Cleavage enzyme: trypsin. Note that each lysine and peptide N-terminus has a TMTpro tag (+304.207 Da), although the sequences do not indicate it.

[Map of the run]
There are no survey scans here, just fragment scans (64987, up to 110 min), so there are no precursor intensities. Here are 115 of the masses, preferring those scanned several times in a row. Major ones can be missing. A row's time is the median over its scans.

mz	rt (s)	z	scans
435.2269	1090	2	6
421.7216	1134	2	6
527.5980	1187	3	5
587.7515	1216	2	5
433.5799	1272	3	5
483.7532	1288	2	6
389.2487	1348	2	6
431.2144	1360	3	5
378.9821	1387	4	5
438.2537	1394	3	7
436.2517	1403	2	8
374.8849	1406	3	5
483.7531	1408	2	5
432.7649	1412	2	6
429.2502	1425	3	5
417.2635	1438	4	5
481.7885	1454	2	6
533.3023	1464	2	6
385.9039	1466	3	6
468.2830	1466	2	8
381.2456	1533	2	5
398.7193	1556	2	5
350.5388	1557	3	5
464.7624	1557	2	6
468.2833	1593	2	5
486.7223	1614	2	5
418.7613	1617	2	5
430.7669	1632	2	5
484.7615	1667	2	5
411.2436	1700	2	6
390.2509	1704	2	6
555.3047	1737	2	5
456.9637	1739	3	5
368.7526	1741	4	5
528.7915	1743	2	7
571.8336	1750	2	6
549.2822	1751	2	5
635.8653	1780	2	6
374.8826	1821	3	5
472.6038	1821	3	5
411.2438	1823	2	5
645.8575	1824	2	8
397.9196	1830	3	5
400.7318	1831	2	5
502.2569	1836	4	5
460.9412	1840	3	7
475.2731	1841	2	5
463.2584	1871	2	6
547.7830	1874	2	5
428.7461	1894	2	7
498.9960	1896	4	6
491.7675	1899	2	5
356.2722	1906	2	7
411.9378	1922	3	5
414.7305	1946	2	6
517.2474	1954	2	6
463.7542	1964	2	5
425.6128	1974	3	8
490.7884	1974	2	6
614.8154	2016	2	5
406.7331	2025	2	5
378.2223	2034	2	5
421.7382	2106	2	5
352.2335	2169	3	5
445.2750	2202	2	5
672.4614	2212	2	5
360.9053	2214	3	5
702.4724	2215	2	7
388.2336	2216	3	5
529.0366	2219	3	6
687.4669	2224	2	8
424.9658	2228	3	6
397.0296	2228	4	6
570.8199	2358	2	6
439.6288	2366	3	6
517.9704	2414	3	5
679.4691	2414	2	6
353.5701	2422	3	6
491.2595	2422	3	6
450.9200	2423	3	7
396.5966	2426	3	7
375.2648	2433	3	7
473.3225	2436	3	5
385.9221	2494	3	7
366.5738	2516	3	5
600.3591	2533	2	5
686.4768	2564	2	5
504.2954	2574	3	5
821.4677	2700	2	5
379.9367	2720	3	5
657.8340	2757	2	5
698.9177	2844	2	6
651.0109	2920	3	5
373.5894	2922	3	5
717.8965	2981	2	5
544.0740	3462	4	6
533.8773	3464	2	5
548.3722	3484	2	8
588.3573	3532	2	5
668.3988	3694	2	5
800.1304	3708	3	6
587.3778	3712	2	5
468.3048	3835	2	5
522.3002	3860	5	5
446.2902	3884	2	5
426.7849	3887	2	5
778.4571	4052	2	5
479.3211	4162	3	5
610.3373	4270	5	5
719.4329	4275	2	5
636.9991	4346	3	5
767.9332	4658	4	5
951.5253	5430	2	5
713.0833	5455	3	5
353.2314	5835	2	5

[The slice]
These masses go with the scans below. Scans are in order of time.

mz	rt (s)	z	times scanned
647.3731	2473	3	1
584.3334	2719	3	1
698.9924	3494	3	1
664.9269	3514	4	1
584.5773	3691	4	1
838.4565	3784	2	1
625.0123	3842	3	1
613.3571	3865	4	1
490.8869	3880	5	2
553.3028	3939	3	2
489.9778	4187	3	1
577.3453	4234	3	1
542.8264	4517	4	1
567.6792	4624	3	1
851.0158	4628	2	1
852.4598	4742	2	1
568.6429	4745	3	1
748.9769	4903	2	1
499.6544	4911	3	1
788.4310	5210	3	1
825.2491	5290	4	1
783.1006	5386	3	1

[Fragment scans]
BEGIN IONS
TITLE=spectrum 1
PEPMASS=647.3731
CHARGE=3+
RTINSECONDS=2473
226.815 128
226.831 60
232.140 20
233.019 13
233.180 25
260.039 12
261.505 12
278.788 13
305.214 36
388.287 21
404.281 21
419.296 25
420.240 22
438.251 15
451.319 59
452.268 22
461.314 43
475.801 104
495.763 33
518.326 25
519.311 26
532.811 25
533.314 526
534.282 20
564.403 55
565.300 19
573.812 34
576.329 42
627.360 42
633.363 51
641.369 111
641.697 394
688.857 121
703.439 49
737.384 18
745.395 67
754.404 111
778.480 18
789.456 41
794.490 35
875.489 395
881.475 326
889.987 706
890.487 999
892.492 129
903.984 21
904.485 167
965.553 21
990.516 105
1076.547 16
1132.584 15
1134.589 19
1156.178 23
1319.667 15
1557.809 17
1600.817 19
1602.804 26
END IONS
Match: RIEGDDRTELK
How sure: 0.99
Peaks accounted for: 305.214 -> tag ion, 438.251 -> b_5^2, 451.319 -> y_1, 461.314 -> b_1, 475.801 -> y_5^2, 495.763 -> b_6^2, 533.314 -> y_6^2, 564.403 -> y_2, 565.300 -> b_7-17^2, 573.812 -> b_7^2, 641.369 -> prec-18^3, 641.697 -> prec-17^3, 688.857 -> b_9^2, 703.439 -> b_3, 745.395 -> b_10^2, 794.490 -> y_4, 875.489 -> b_5, 990.516 -> b_6

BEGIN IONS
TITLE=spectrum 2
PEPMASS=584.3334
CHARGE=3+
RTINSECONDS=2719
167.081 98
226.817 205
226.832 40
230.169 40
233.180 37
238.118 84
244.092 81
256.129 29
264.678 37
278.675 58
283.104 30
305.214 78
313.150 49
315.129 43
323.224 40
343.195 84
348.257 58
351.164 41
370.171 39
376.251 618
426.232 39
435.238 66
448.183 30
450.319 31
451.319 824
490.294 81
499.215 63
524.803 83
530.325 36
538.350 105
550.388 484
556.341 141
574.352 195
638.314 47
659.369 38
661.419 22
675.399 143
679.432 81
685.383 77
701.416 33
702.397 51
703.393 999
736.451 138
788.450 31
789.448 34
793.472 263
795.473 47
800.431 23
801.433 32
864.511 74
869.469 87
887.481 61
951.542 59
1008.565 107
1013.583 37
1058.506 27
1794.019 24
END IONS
Match: APTEPSAGGEVK
How sure: 0.99
Peaks accounted for: 238.118 -> internal PSA-18, 244.092 -> internal GGE, 256.129 -> internal PSA, 305.214 -> tag ion, 313.150 -> internal PSAG, 315.129 -> internal AGGE, 348.257 -> a_1, 370.171 -> internal PSAGG, 376.251 -> b_1, 451.319 -> y_1, 499.215 -> internal PSAGGE, 524.803 -> y_8^2, 550.388 -> y_2, 556.341 -> b_3-18, 574.352 -> b_3, 661.419 -> y_3-18, 675.399 -> a_4, 679.432 -> y_3, 685.383 -> b_4-18, 703.393 -> b_4, 736.451 -> y_4, 793.472 -> y_5, 864.511 -> y_6, 869.469 -> b_6-18, 887.481 -> b_6, 951.542 -> y_7

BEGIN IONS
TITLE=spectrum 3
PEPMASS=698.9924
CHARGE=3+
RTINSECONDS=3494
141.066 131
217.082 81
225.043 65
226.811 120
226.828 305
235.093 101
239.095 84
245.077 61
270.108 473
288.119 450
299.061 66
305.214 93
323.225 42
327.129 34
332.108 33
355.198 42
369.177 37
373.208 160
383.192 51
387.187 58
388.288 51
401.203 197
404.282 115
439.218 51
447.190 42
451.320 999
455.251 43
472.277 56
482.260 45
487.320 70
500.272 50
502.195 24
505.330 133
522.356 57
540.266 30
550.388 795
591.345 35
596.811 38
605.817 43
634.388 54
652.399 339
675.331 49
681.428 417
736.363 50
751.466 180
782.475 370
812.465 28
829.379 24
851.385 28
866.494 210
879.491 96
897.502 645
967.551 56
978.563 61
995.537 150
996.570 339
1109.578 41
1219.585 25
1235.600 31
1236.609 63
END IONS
Match: VTFVDENTSSSTSSNSE
How sure: 0.99
Peaks accounted for: 217.082 -> y_2-18, 235.093 -> y_2, 305.214 -> tag ion, 332.108 -> y_3-17, 404.282 -> b_1, 487.320 -> b_2-18, 505.330 -> b_2, 634.388 -> b_3-18, 652.399 -> b_3, 751.466 -> b_4, 866.494 -> b_5, 995.537 -> b_6, 1109.578 -> b_7

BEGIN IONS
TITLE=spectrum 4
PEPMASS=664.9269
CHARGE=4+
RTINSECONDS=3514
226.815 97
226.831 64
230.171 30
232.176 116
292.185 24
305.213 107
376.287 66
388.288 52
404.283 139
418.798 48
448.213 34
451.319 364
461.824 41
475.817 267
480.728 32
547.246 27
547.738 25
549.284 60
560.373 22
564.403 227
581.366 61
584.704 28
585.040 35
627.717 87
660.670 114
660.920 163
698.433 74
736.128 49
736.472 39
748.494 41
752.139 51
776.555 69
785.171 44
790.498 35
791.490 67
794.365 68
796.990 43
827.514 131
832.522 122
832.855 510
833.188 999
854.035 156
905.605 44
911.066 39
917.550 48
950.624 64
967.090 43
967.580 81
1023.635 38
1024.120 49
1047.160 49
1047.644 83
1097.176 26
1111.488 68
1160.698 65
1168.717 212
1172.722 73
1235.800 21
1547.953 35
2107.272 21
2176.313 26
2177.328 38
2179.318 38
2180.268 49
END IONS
Match: VKNPNTGKEIVIK
How sure: 0.99
Peaks accounted for: 305.213 -> tag ion, 376.287 -> a_1, 404.283 -> b_1, 418.798 -> b_2^2, 451.319 -> y_1, 475.817 -> b_3^2, 564.403 -> y_2, 581.366 -> b_5^2, 584.704 -> b_8^3, 585.040 -> b_8^3 iso1, 627.717 -> b_9^3, 660.670 -> prec-17^4, 660.920 -> prec-17^4 iso1, 698.433 -> b_11^3, 736.128 -> b_12^3, 748.494 -> y_8^2, 776.555 -> y_4, 796.990 -> y_9-17^2, 854.035 -> y_10^2, 905.605 -> y_5, 911.066 -> y_11^2, 950.624 -> b_3, 1047.160 -> b_11^2

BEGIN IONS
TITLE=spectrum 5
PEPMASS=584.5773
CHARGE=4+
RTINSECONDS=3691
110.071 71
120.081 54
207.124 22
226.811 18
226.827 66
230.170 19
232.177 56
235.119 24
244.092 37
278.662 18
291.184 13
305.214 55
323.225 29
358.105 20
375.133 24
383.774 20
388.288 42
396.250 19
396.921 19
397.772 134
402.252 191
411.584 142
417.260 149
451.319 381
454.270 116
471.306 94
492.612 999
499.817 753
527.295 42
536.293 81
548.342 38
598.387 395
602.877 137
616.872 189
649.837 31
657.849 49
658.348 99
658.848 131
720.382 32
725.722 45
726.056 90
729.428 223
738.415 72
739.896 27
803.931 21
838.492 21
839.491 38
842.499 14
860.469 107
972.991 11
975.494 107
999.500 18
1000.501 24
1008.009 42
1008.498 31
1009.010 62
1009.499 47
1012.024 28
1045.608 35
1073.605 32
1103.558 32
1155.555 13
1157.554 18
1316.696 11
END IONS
Match: GKFGPHQDMMFK
How sure: 0.99
Peaks accounted for: 110.071 -> immonium H, 120.081 -> immonium F, 207.124 -> internal PH-28, 235.119 -> internal PH, 244.092 -> internal QD, 291.184 -> y_2-17^2, 305.214 -> tag ion, 375.133 -> internal QDM, 397.772 -> b_2^2, 411.584 -> b_6^3, 451.319 -> y_1, 454.270 -> b_7^3, 471.306 -> b_3^2, 492.612 -> b_8^3, 499.817 -> b_4^2, 536.293 -> b_9^3, 548.342 -> b_5^2, 598.387 -> y_2, 616.872 -> b_6^2, 729.428 -> y_3, 738.415 -> b_8^2, 803.931 -> b_9^2, 860.469 -> y_4, 975.494 -> y_5, 1103.558 -> y_6

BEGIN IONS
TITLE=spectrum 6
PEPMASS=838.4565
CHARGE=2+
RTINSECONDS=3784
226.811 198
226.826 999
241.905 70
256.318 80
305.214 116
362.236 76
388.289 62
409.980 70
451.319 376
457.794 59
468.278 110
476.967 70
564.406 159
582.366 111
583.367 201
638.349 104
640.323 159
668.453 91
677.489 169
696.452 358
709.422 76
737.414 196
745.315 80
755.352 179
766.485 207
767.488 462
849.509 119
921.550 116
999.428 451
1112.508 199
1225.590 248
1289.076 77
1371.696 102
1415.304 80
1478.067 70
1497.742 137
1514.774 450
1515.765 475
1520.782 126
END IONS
Match: GYDDEDILK
How sure: 0.99
Peaks accounted for: 305.214 -> tag ion, 362.236 -> b_1, 451.319 -> y_1, 564.406 -> y_2, 640.323 -> b_3, 677.489 -> y_3, 755.352 -> b_4, 921.550 -> y_5, 999.428 -> b_6, 1112.508 -> b_7, 1225.590 -> b_8

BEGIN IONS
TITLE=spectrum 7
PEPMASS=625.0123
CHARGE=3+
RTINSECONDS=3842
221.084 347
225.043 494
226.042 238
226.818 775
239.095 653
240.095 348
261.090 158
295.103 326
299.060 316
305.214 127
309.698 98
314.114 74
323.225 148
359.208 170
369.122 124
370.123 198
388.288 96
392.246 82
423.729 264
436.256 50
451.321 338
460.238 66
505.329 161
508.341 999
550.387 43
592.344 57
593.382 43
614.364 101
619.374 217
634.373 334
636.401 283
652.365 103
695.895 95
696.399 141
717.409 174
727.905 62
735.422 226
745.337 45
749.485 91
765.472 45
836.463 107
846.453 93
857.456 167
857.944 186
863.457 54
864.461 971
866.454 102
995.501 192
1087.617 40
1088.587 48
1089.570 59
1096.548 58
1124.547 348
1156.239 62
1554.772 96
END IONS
Match: SIETEMELQGK
How sure: 0.99
Peaks accounted for: 305.214 -> tag ion, 392.246 -> b_1, 451.321 -> y_1, 505.329 -> b_2, 508.341 -> y_2, 619.374 -> y_3-17, 634.373 -> b_3, 636.401 -> y_3, 717.409 -> b_4-18, 735.422 -> b_4, 749.485 -> y_4, 836.463 -> a_5, 846.453 -> b_5-18, 864.461 -> b_5, 995.501 -> b_6, 1096.548 -> a_7, 1124.547 -> b_7

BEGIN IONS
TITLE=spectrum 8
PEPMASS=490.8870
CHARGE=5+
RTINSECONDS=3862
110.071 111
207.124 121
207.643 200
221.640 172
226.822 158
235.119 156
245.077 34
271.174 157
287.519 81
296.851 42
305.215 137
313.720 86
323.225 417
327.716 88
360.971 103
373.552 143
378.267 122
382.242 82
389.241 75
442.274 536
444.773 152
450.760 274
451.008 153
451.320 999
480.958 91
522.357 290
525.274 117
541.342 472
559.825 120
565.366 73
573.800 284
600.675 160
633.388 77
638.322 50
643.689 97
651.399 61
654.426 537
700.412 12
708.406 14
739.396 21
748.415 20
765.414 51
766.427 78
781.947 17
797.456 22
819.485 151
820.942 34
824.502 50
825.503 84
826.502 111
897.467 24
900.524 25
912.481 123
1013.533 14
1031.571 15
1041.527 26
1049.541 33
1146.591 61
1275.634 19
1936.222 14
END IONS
Match: unknown

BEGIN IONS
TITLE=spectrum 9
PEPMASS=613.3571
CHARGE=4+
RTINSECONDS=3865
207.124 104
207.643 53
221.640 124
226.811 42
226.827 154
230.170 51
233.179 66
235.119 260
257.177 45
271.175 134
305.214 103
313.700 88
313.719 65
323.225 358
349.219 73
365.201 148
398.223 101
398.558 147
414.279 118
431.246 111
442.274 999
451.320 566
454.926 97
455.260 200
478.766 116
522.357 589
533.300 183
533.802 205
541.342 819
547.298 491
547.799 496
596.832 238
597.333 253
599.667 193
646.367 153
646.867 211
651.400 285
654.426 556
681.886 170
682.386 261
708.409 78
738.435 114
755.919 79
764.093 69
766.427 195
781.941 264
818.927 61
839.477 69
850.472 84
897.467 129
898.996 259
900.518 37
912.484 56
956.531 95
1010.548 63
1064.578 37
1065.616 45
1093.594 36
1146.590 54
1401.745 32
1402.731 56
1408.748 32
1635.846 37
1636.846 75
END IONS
Match: unassigned
Part of the spectrum fits: LAHAMGAHVVAFTTSEAK (4+), giving 451.320 -> y_1, 522.357 -> y_2, 651.400 -> y_3, 738.435 -> y_4, 839.477 -> y_5, 956.531 -> b_7, 1093.594 -> b_8

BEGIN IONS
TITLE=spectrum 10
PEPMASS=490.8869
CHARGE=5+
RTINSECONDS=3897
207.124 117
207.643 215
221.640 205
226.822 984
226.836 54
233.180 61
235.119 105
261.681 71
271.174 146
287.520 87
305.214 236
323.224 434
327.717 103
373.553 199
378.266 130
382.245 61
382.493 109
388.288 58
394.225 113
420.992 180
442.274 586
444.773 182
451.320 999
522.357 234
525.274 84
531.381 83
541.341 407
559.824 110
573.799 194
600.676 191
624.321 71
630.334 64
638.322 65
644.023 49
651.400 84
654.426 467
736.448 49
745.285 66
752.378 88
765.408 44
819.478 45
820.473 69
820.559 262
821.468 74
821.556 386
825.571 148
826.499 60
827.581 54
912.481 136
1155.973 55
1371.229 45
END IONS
Match: unknown

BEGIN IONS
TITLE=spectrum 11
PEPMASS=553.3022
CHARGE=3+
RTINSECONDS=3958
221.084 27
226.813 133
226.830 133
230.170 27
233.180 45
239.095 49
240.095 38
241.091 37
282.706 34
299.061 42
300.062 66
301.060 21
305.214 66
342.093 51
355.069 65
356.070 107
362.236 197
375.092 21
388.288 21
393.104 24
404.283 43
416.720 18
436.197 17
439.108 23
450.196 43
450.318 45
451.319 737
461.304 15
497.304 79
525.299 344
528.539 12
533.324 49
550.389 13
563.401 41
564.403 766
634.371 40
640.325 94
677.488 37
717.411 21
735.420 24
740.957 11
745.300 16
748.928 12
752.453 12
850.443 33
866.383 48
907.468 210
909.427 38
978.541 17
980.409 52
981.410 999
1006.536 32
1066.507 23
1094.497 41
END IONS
Relative to scan 6, the neutral mass is about 18.01 Da lighter. Recurring here: that scan's b_1, b_3, y_1, y_2 and y_3. Shifted by that mass: scan 6's b_6 to 981.410, b_7 to 1094.497.
Match: GYDD(-18.01)EDILK
How sure: 0.55
Close rivals: GYDDE(-18.01)DILK (0.25); GYDDED(-18.01)ILK (0.05)
Too few site-determining ions to place the modification firmly.
Peaks accounted for, taking the likeliest candidate: 282.706 -> y_2^2, 305.214 -> tag ion, 342.093 -> internal DD(-18.01)E, 362.236 -> b_1, 451.319 -> y_1, 497.304 -> a_2, 525.299 -> b_2, 564.403 -> y_2, 640.325 -> b_3, 677.488 -> y_3, 866.383 -> b_5, 981.410 -> b_6, 1066.507 -> a_7, 1094.497 -> b_7

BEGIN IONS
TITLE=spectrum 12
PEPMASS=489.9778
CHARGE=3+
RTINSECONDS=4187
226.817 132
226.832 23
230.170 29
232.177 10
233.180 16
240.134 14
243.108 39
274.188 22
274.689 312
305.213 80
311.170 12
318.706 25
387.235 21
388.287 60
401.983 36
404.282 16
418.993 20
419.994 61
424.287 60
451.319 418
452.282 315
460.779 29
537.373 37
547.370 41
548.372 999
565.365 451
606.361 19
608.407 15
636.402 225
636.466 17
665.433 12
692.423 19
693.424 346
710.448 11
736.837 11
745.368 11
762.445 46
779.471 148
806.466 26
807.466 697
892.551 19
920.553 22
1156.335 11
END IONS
Match: FIAGNIPK
How sure: 0.99
Peaks accounted for: 243.108 -> internal AGN, 274.689 -> y_2^2, 305.213 -> tag ion, 424.287 -> a_1, 451.319 -> y_1, 452.282 -> b_1, 537.373 -> a_2, 548.372 -> y_2, 565.365 -> b_2, 608.407 -> a_3, 636.402 -> b_3, 665.433 -> a_4, 693.424 -> b_4, 779.471 -> a_5, 807.466 -> b_5, 892.551 -> a_6, 920.553 -> b_6

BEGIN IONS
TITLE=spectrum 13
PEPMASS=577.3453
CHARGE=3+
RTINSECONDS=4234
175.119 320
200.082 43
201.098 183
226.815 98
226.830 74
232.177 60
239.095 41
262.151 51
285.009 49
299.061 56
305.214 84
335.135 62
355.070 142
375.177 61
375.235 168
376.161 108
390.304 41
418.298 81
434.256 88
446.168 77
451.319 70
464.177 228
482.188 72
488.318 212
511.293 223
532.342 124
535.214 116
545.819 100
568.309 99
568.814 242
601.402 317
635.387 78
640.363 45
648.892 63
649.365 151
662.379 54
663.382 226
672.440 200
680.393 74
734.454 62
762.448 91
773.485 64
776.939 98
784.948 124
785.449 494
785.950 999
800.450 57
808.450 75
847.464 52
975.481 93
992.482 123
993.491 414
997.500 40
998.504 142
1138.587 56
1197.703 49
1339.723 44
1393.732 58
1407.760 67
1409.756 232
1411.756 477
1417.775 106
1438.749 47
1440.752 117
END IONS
Match: EVFQMALRK
How sure: 0.90
Peaks accounted for: 305.214 -> tag ion, 434.256 -> b_1, 451.319 -> y_1, 640.363 -> b_8^2, 648.892 -> y_8^2, 662.379 -> b_3-18, 680.393 -> b_3, 808.450 -> b_4, 993.491 -> b_6-17, 1197.703 -> y_7

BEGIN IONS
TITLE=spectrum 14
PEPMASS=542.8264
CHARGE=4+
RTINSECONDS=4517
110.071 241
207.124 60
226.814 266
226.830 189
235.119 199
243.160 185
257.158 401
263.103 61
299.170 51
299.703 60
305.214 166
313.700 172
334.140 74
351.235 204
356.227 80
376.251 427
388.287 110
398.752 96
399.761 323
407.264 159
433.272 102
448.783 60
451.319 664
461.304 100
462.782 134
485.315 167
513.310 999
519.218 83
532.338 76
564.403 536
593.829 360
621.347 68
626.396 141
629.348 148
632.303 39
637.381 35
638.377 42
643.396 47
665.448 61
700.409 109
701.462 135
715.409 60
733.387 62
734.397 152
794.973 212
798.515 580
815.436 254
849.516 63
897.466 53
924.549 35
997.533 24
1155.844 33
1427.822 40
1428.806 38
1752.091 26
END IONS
Match: AHILGQFDAIPHLK
How sure: 0.99
Peaks accounted for: 110.071 -> immonium H, 207.124 -> internal PH-28, 235.119 -> internal PH, 257.158 -> b_2^2, 263.103 -> internal FD, 299.170 -> internal LGQ, 305.214 -> tag ion, 313.700 -> b_3^2, 334.140 -> internal FDA, 351.235 -> y_3^2, 376.251 -> b_1, 398.752 -> b_5^2, 399.761 -> y_4^2, 451.319 -> y_1, 462.782 -> b_6^2, 485.315 -> a_2, 513.310 -> b_2, 564.403 -> y_2, 593.829 -> b_8^2, 626.396 -> b_3, 629.348 -> b_9^2, 701.462 -> y_3, 715.409 -> y_10^2, 798.515 -> y_4, 924.549 -> b_6

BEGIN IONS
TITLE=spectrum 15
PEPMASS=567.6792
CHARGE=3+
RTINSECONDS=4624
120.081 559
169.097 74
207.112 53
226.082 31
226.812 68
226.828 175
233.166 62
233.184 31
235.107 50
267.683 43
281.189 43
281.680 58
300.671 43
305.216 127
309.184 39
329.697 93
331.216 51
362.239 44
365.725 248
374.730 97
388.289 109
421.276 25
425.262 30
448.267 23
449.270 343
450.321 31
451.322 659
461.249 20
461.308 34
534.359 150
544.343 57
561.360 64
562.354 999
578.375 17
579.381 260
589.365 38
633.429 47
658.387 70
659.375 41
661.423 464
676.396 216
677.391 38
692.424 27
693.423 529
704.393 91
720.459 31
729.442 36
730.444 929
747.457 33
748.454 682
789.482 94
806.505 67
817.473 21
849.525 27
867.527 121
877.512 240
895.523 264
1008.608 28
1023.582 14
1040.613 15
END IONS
Match: GSIVSFINQK
How sure: 0.99
Peaks accounted for: 120.081 -> immonium F, 207.112 -> internal SF-28, 235.107 -> internal SF, 281.680 -> y_2-17^2, 305.216 -> tag ion, 362.239 -> b_1, 421.276 -> a_2, 449.270 -> b_2, 451.322 -> y_1, 534.359 -> a_3, 544.343 -> b_3-18, 562.354 -> b_3, 579.381 -> y_2, 633.429 -> a_4, 661.423 -> b_4, 676.396 -> y_3-17, 693.423 -> y_3, 720.459 -> a_5, 730.444 -> b_5-18, 748.454 -> b_5, 789.482 -> y_4-17, 806.505 -> y_4, 867.527 -> a_6, 877.512 -> b_6-18, 895.523 -> b_6, 1008.608 -> b_7, 1023.582 -> y_6-17, 1040.613 -> y_6

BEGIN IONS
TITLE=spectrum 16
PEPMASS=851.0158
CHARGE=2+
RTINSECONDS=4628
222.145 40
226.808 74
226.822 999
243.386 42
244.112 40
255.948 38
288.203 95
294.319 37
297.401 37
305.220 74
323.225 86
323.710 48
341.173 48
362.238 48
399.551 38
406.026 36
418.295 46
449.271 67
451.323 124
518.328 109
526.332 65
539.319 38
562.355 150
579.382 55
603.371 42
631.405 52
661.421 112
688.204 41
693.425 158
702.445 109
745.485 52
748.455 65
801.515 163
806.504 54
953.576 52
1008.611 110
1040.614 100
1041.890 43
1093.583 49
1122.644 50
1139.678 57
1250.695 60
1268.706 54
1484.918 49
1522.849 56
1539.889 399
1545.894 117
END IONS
Same neutral mass as scan 15, at another charge and at about the same time. Recurring here: scan 15's b_4, b_5, b_7, y_1, y_2, y_3, y_4 and y_6.
Match: GSIVSFINQK
How sure: 0.99
Peaks accounted for: 362.238 -> b_1, 449.271 -> b_2, 451.323 -> y_1, 562.355 -> b_3, 579.382 -> y_2, 661.421 -> b_4, 693.425 -> y_3, 748.455 -> b_5, 806.504 -> y_4, 953.576 -> y_5, 1008.611 -> b_7, 1040.614 -> y_6, 1122.644 -> b_8, 1139.678 -> y_7

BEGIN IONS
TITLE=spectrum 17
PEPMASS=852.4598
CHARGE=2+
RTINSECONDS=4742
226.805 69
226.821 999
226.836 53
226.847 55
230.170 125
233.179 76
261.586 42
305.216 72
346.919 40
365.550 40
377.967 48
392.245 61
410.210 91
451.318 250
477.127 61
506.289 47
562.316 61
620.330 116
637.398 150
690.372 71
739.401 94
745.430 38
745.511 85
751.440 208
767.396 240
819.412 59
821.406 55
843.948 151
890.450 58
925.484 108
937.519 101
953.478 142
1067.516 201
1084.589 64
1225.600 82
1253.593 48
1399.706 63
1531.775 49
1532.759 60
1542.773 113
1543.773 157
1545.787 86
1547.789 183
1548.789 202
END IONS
Match: SNNFWNWK
How sure: 0.99
Peaks accounted for: 305.216 -> tag ion, 392.245 -> b_1, 451.318 -> y_1, 506.289 -> b_2, 620.330 -> b_3, 637.398 -> y_2, 739.401 -> a_4, 751.440 -> y_3, 767.396 -> b_4, 843.948 -> prec-17^2, 925.484 -> a_5, 937.519 -> y_4, 953.478 -> b_5, 1067.516 -> b_6, 1084.589 -> y_5, 1225.600 -> a_7, 1253.593 -> b_7

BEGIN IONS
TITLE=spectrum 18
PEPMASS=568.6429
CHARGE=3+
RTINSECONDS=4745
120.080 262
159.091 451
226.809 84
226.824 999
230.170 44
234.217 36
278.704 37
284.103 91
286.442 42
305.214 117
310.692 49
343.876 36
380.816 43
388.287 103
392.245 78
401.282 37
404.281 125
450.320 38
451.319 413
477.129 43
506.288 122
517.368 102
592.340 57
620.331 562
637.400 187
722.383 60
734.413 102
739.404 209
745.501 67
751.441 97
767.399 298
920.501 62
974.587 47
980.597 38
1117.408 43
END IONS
Same neutral mass as scan 17, at another charge and at about the same time. The peaks in common include that scan's b_1, b_2, b_3, b_4, y_1, y_2 and y_3.
Match: SNNFWNWK
How sure: 0.99
Peaks accounted for: 120.080 -> immonium F, 159.091 -> immonium W, 305.214 -> tag ion, 310.692 -> y_2-17^2, 392.245 -> b_1, 451.319 -> y_1, 506.288 -> b_2, 592.340 -> a_3, 620.331 -> b_3, 637.400 -> y_2, 734.413 -> y_3-17, 739.404 -> a_4, 751.441 -> y_3, 767.399 -> b_4, 920.501 -> y_4-17

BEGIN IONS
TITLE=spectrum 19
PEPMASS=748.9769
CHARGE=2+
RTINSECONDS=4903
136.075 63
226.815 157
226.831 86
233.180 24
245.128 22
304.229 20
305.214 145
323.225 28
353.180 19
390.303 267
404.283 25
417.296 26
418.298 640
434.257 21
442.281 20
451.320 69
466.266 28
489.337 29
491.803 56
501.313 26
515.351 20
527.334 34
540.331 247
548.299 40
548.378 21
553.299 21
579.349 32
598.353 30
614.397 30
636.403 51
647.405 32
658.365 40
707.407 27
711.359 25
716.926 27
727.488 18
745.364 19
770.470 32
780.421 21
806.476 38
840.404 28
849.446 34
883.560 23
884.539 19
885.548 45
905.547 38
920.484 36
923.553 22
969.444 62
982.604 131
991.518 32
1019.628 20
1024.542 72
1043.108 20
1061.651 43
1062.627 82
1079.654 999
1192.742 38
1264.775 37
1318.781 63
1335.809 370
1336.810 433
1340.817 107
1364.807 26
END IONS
Match: LPPGTIIGAVVR
How sure: 0.99
Peaks accounted for: 305.214 -> tag ion, 353.180 -> internal PPGT, 390.303 -> a_1, 418.298 -> b_1, 466.266 -> internal PPGTI, 491.803 -> y_10^2, 501.313 -> y_5, 515.351 -> b_2, 540.331 -> y_11^2, 579.349 -> internal PPGTII, 614.397 -> y_6, 727.488 -> y_7, 770.470 -> b_5, 883.560 -> b_6, 885.548 -> y_9, 982.604 -> y_10, 1061.651 -> y_11-18, 1062.627 -> y_11-17, 1079.654 -> y_11

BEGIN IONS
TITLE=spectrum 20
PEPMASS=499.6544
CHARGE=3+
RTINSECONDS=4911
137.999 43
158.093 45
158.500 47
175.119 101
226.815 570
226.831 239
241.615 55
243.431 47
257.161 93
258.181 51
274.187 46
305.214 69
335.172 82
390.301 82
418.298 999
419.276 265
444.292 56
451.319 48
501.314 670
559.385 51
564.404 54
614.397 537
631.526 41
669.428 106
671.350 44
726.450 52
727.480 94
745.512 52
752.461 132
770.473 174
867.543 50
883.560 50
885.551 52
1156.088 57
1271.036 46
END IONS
Same neutral mass as scan 19, in a different charge state and at about the same time. Recurring here: scan 19's b_1, b_5, b_6, y_5, y_6, y_7 and y_9.
Match: LPPGTIIGAVVR
How sure: 0.99
Peaks accounted for: 158.093 -> y_1-17, 175.119 -> y_1, 257.161 -> y_2-17, 274.187 -> y_2, 305.214 -> tag ion, 390.301 -> a_1, 418.298 -> b_1, 444.292 -> y_4, 501.314 -> y_5, 614.397 -> y_6, 669.428 -> b_4, 727.480 -> y_7, 752.461 -> b_5-18, 770.473 -> b_5, 867.543 -> y_9-18, 883.560 -> b_6, 885.551 -> y_9

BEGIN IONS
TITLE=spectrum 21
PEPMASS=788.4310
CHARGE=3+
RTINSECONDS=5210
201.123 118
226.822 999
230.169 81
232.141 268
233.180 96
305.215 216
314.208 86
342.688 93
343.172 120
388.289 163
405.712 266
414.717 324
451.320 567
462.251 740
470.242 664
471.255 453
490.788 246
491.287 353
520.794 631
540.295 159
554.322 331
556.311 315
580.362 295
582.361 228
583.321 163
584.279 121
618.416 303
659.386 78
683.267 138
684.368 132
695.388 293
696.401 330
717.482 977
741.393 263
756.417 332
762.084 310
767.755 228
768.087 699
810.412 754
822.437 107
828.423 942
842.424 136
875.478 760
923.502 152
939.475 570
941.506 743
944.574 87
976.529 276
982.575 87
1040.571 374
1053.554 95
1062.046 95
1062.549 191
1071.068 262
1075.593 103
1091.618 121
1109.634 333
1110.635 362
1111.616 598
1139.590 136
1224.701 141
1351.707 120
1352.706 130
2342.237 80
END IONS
Match: MFTGSIVAIVTPM(+15.99)DEK
How sure: 0.65
Close rivals: MFTGSIVALVTPM(+15.99)DEK (0.35)
These differ only by I and L, which have the same mass.
Peaks accounted for, taking the likeliest candidate: 305.215 -> tag ion, 314.208 -> internal IVT, 451.320 -> y_1, 470.242 -> y_5^2, 580.362 -> y_2, 583.321 -> b_2, 684.368 -> b_3, 695.388 -> y_3, 741.393 -> b_4, 810.412 -> b_5-18, 828.423 -> b_5, 842.424 -> y_4, 875.478 -> y_5-64, 923.502 -> b_6-18, 939.475 -> y_5, 941.506 -> b_6, 976.529 -> y_6-64, 1040.571 -> b_7, 1075.593 -> y_7-64, 1111.616 -> b_8, 1139.590 -> y_7, 1224.701 -> b_9

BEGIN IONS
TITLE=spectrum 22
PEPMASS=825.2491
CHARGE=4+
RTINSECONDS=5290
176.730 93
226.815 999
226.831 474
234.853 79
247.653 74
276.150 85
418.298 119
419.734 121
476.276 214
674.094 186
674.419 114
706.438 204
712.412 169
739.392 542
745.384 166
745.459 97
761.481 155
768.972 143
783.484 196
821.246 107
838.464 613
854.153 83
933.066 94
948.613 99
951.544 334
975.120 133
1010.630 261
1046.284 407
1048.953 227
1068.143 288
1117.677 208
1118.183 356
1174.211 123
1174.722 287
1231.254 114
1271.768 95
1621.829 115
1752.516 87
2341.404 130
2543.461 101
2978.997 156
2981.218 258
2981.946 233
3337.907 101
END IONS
Match: TAFDVILVDAGANKINVIKEVR
How sure: 0.90
Peaks accounted for: 674.094 -> y_13^3, 739.392 -> b_4, 745.459 -> y_15^3, 838.464 -> b_5, 948.613 -> y_5, 951.544 -> b_6, 975.120 -> y_12^2, 1010.630 -> y_13^2, 1068.143 -> y_14^2, 1117.677 -> y_15^2, 1118.183 -> y_15^2 iso1, 1174.211 -> y_16^2, 1174.722 -> y_16^2 iso1, 1271.768 -> y_18-17^2

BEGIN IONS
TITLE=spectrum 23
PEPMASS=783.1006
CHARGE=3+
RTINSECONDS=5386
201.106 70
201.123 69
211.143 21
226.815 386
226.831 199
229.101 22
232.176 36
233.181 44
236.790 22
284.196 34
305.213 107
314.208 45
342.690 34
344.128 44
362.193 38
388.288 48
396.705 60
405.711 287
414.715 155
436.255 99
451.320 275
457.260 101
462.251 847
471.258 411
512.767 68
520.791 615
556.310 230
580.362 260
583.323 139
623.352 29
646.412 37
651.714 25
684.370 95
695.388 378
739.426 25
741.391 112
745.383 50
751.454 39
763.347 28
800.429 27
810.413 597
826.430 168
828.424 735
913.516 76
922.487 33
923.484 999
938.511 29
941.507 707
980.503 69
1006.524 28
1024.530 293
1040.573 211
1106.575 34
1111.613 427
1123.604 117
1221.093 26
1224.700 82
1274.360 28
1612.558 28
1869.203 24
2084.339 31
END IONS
Match: MFTGSIVAIVTPMDEK
How sure: 0.65
Close rivals: MFTGSIVALVTPMDEK (0.35)
These differ only by I and L, which have the same mass.
Peaks accounted for, taking the likeliest candidate: 201.106 -> internal PM-28, 201.123 -> internal SI, 229.101 -> internal PM, 284.196 -> internal IVA, 305.213 -> tag ion, 314.208 -> internal IVT, 344.128 -> internal PMD, 436.255 -> b_1, 451.320 -> y_1, 512.767 -> y_6^2, 580.362 -> y_2, 583.323 -> b_2, 684.370 -> b_3, 695.388 -> y_3, 741.391 -> b_4, 800.429 -> a_5, 810.413 -> b_5-18, 826.430 -> y_4, 828.424 -> b_5, 913.516 -> a_6, 923.484 -> y_5, 941.507 -> b_6, 1006.524 -> y_6-18, 1024.530 -> y_6, 1040.573 -> b_7, 1106.575 -> y_7-17, 1111.613 -> b_8, 1123.604 -> y_7, 1224.700 -> b_9

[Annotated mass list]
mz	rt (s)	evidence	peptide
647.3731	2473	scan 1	RIEGDDRTELK
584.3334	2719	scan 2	APTEPSAGGEVK
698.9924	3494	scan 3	VTFVDENTSSSTSSNSE
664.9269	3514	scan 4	VKNPNTGKEIVIK
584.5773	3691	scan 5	GKFGPHQDMMFK
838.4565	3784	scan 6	GYDDEDILK
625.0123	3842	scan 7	SIETEMELQGK
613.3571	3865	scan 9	no label
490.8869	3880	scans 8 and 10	no label
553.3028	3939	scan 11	GYDD(-18.01)EDILK (site uncertain)
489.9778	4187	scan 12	FIAGNIPK
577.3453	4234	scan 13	EVFQMALRK
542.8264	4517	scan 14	AHILGQFDAIPHLK
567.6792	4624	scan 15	GSIVSFINQK
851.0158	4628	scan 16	GSIVSFINQK
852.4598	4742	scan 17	SNNFWNWK
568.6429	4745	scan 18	SNNFWNWK
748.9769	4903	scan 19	LPPGTIIGAVVR
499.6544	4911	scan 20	LPPGTIIGAVVR
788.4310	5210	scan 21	MFTGSIVAIVTPM(+15.99)DEK (I or L uncertain)
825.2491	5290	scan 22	TAFDVILVDAGANKINVIKEVR
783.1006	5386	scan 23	MFTGSIVAIVTPMDEK (I or L uncertain)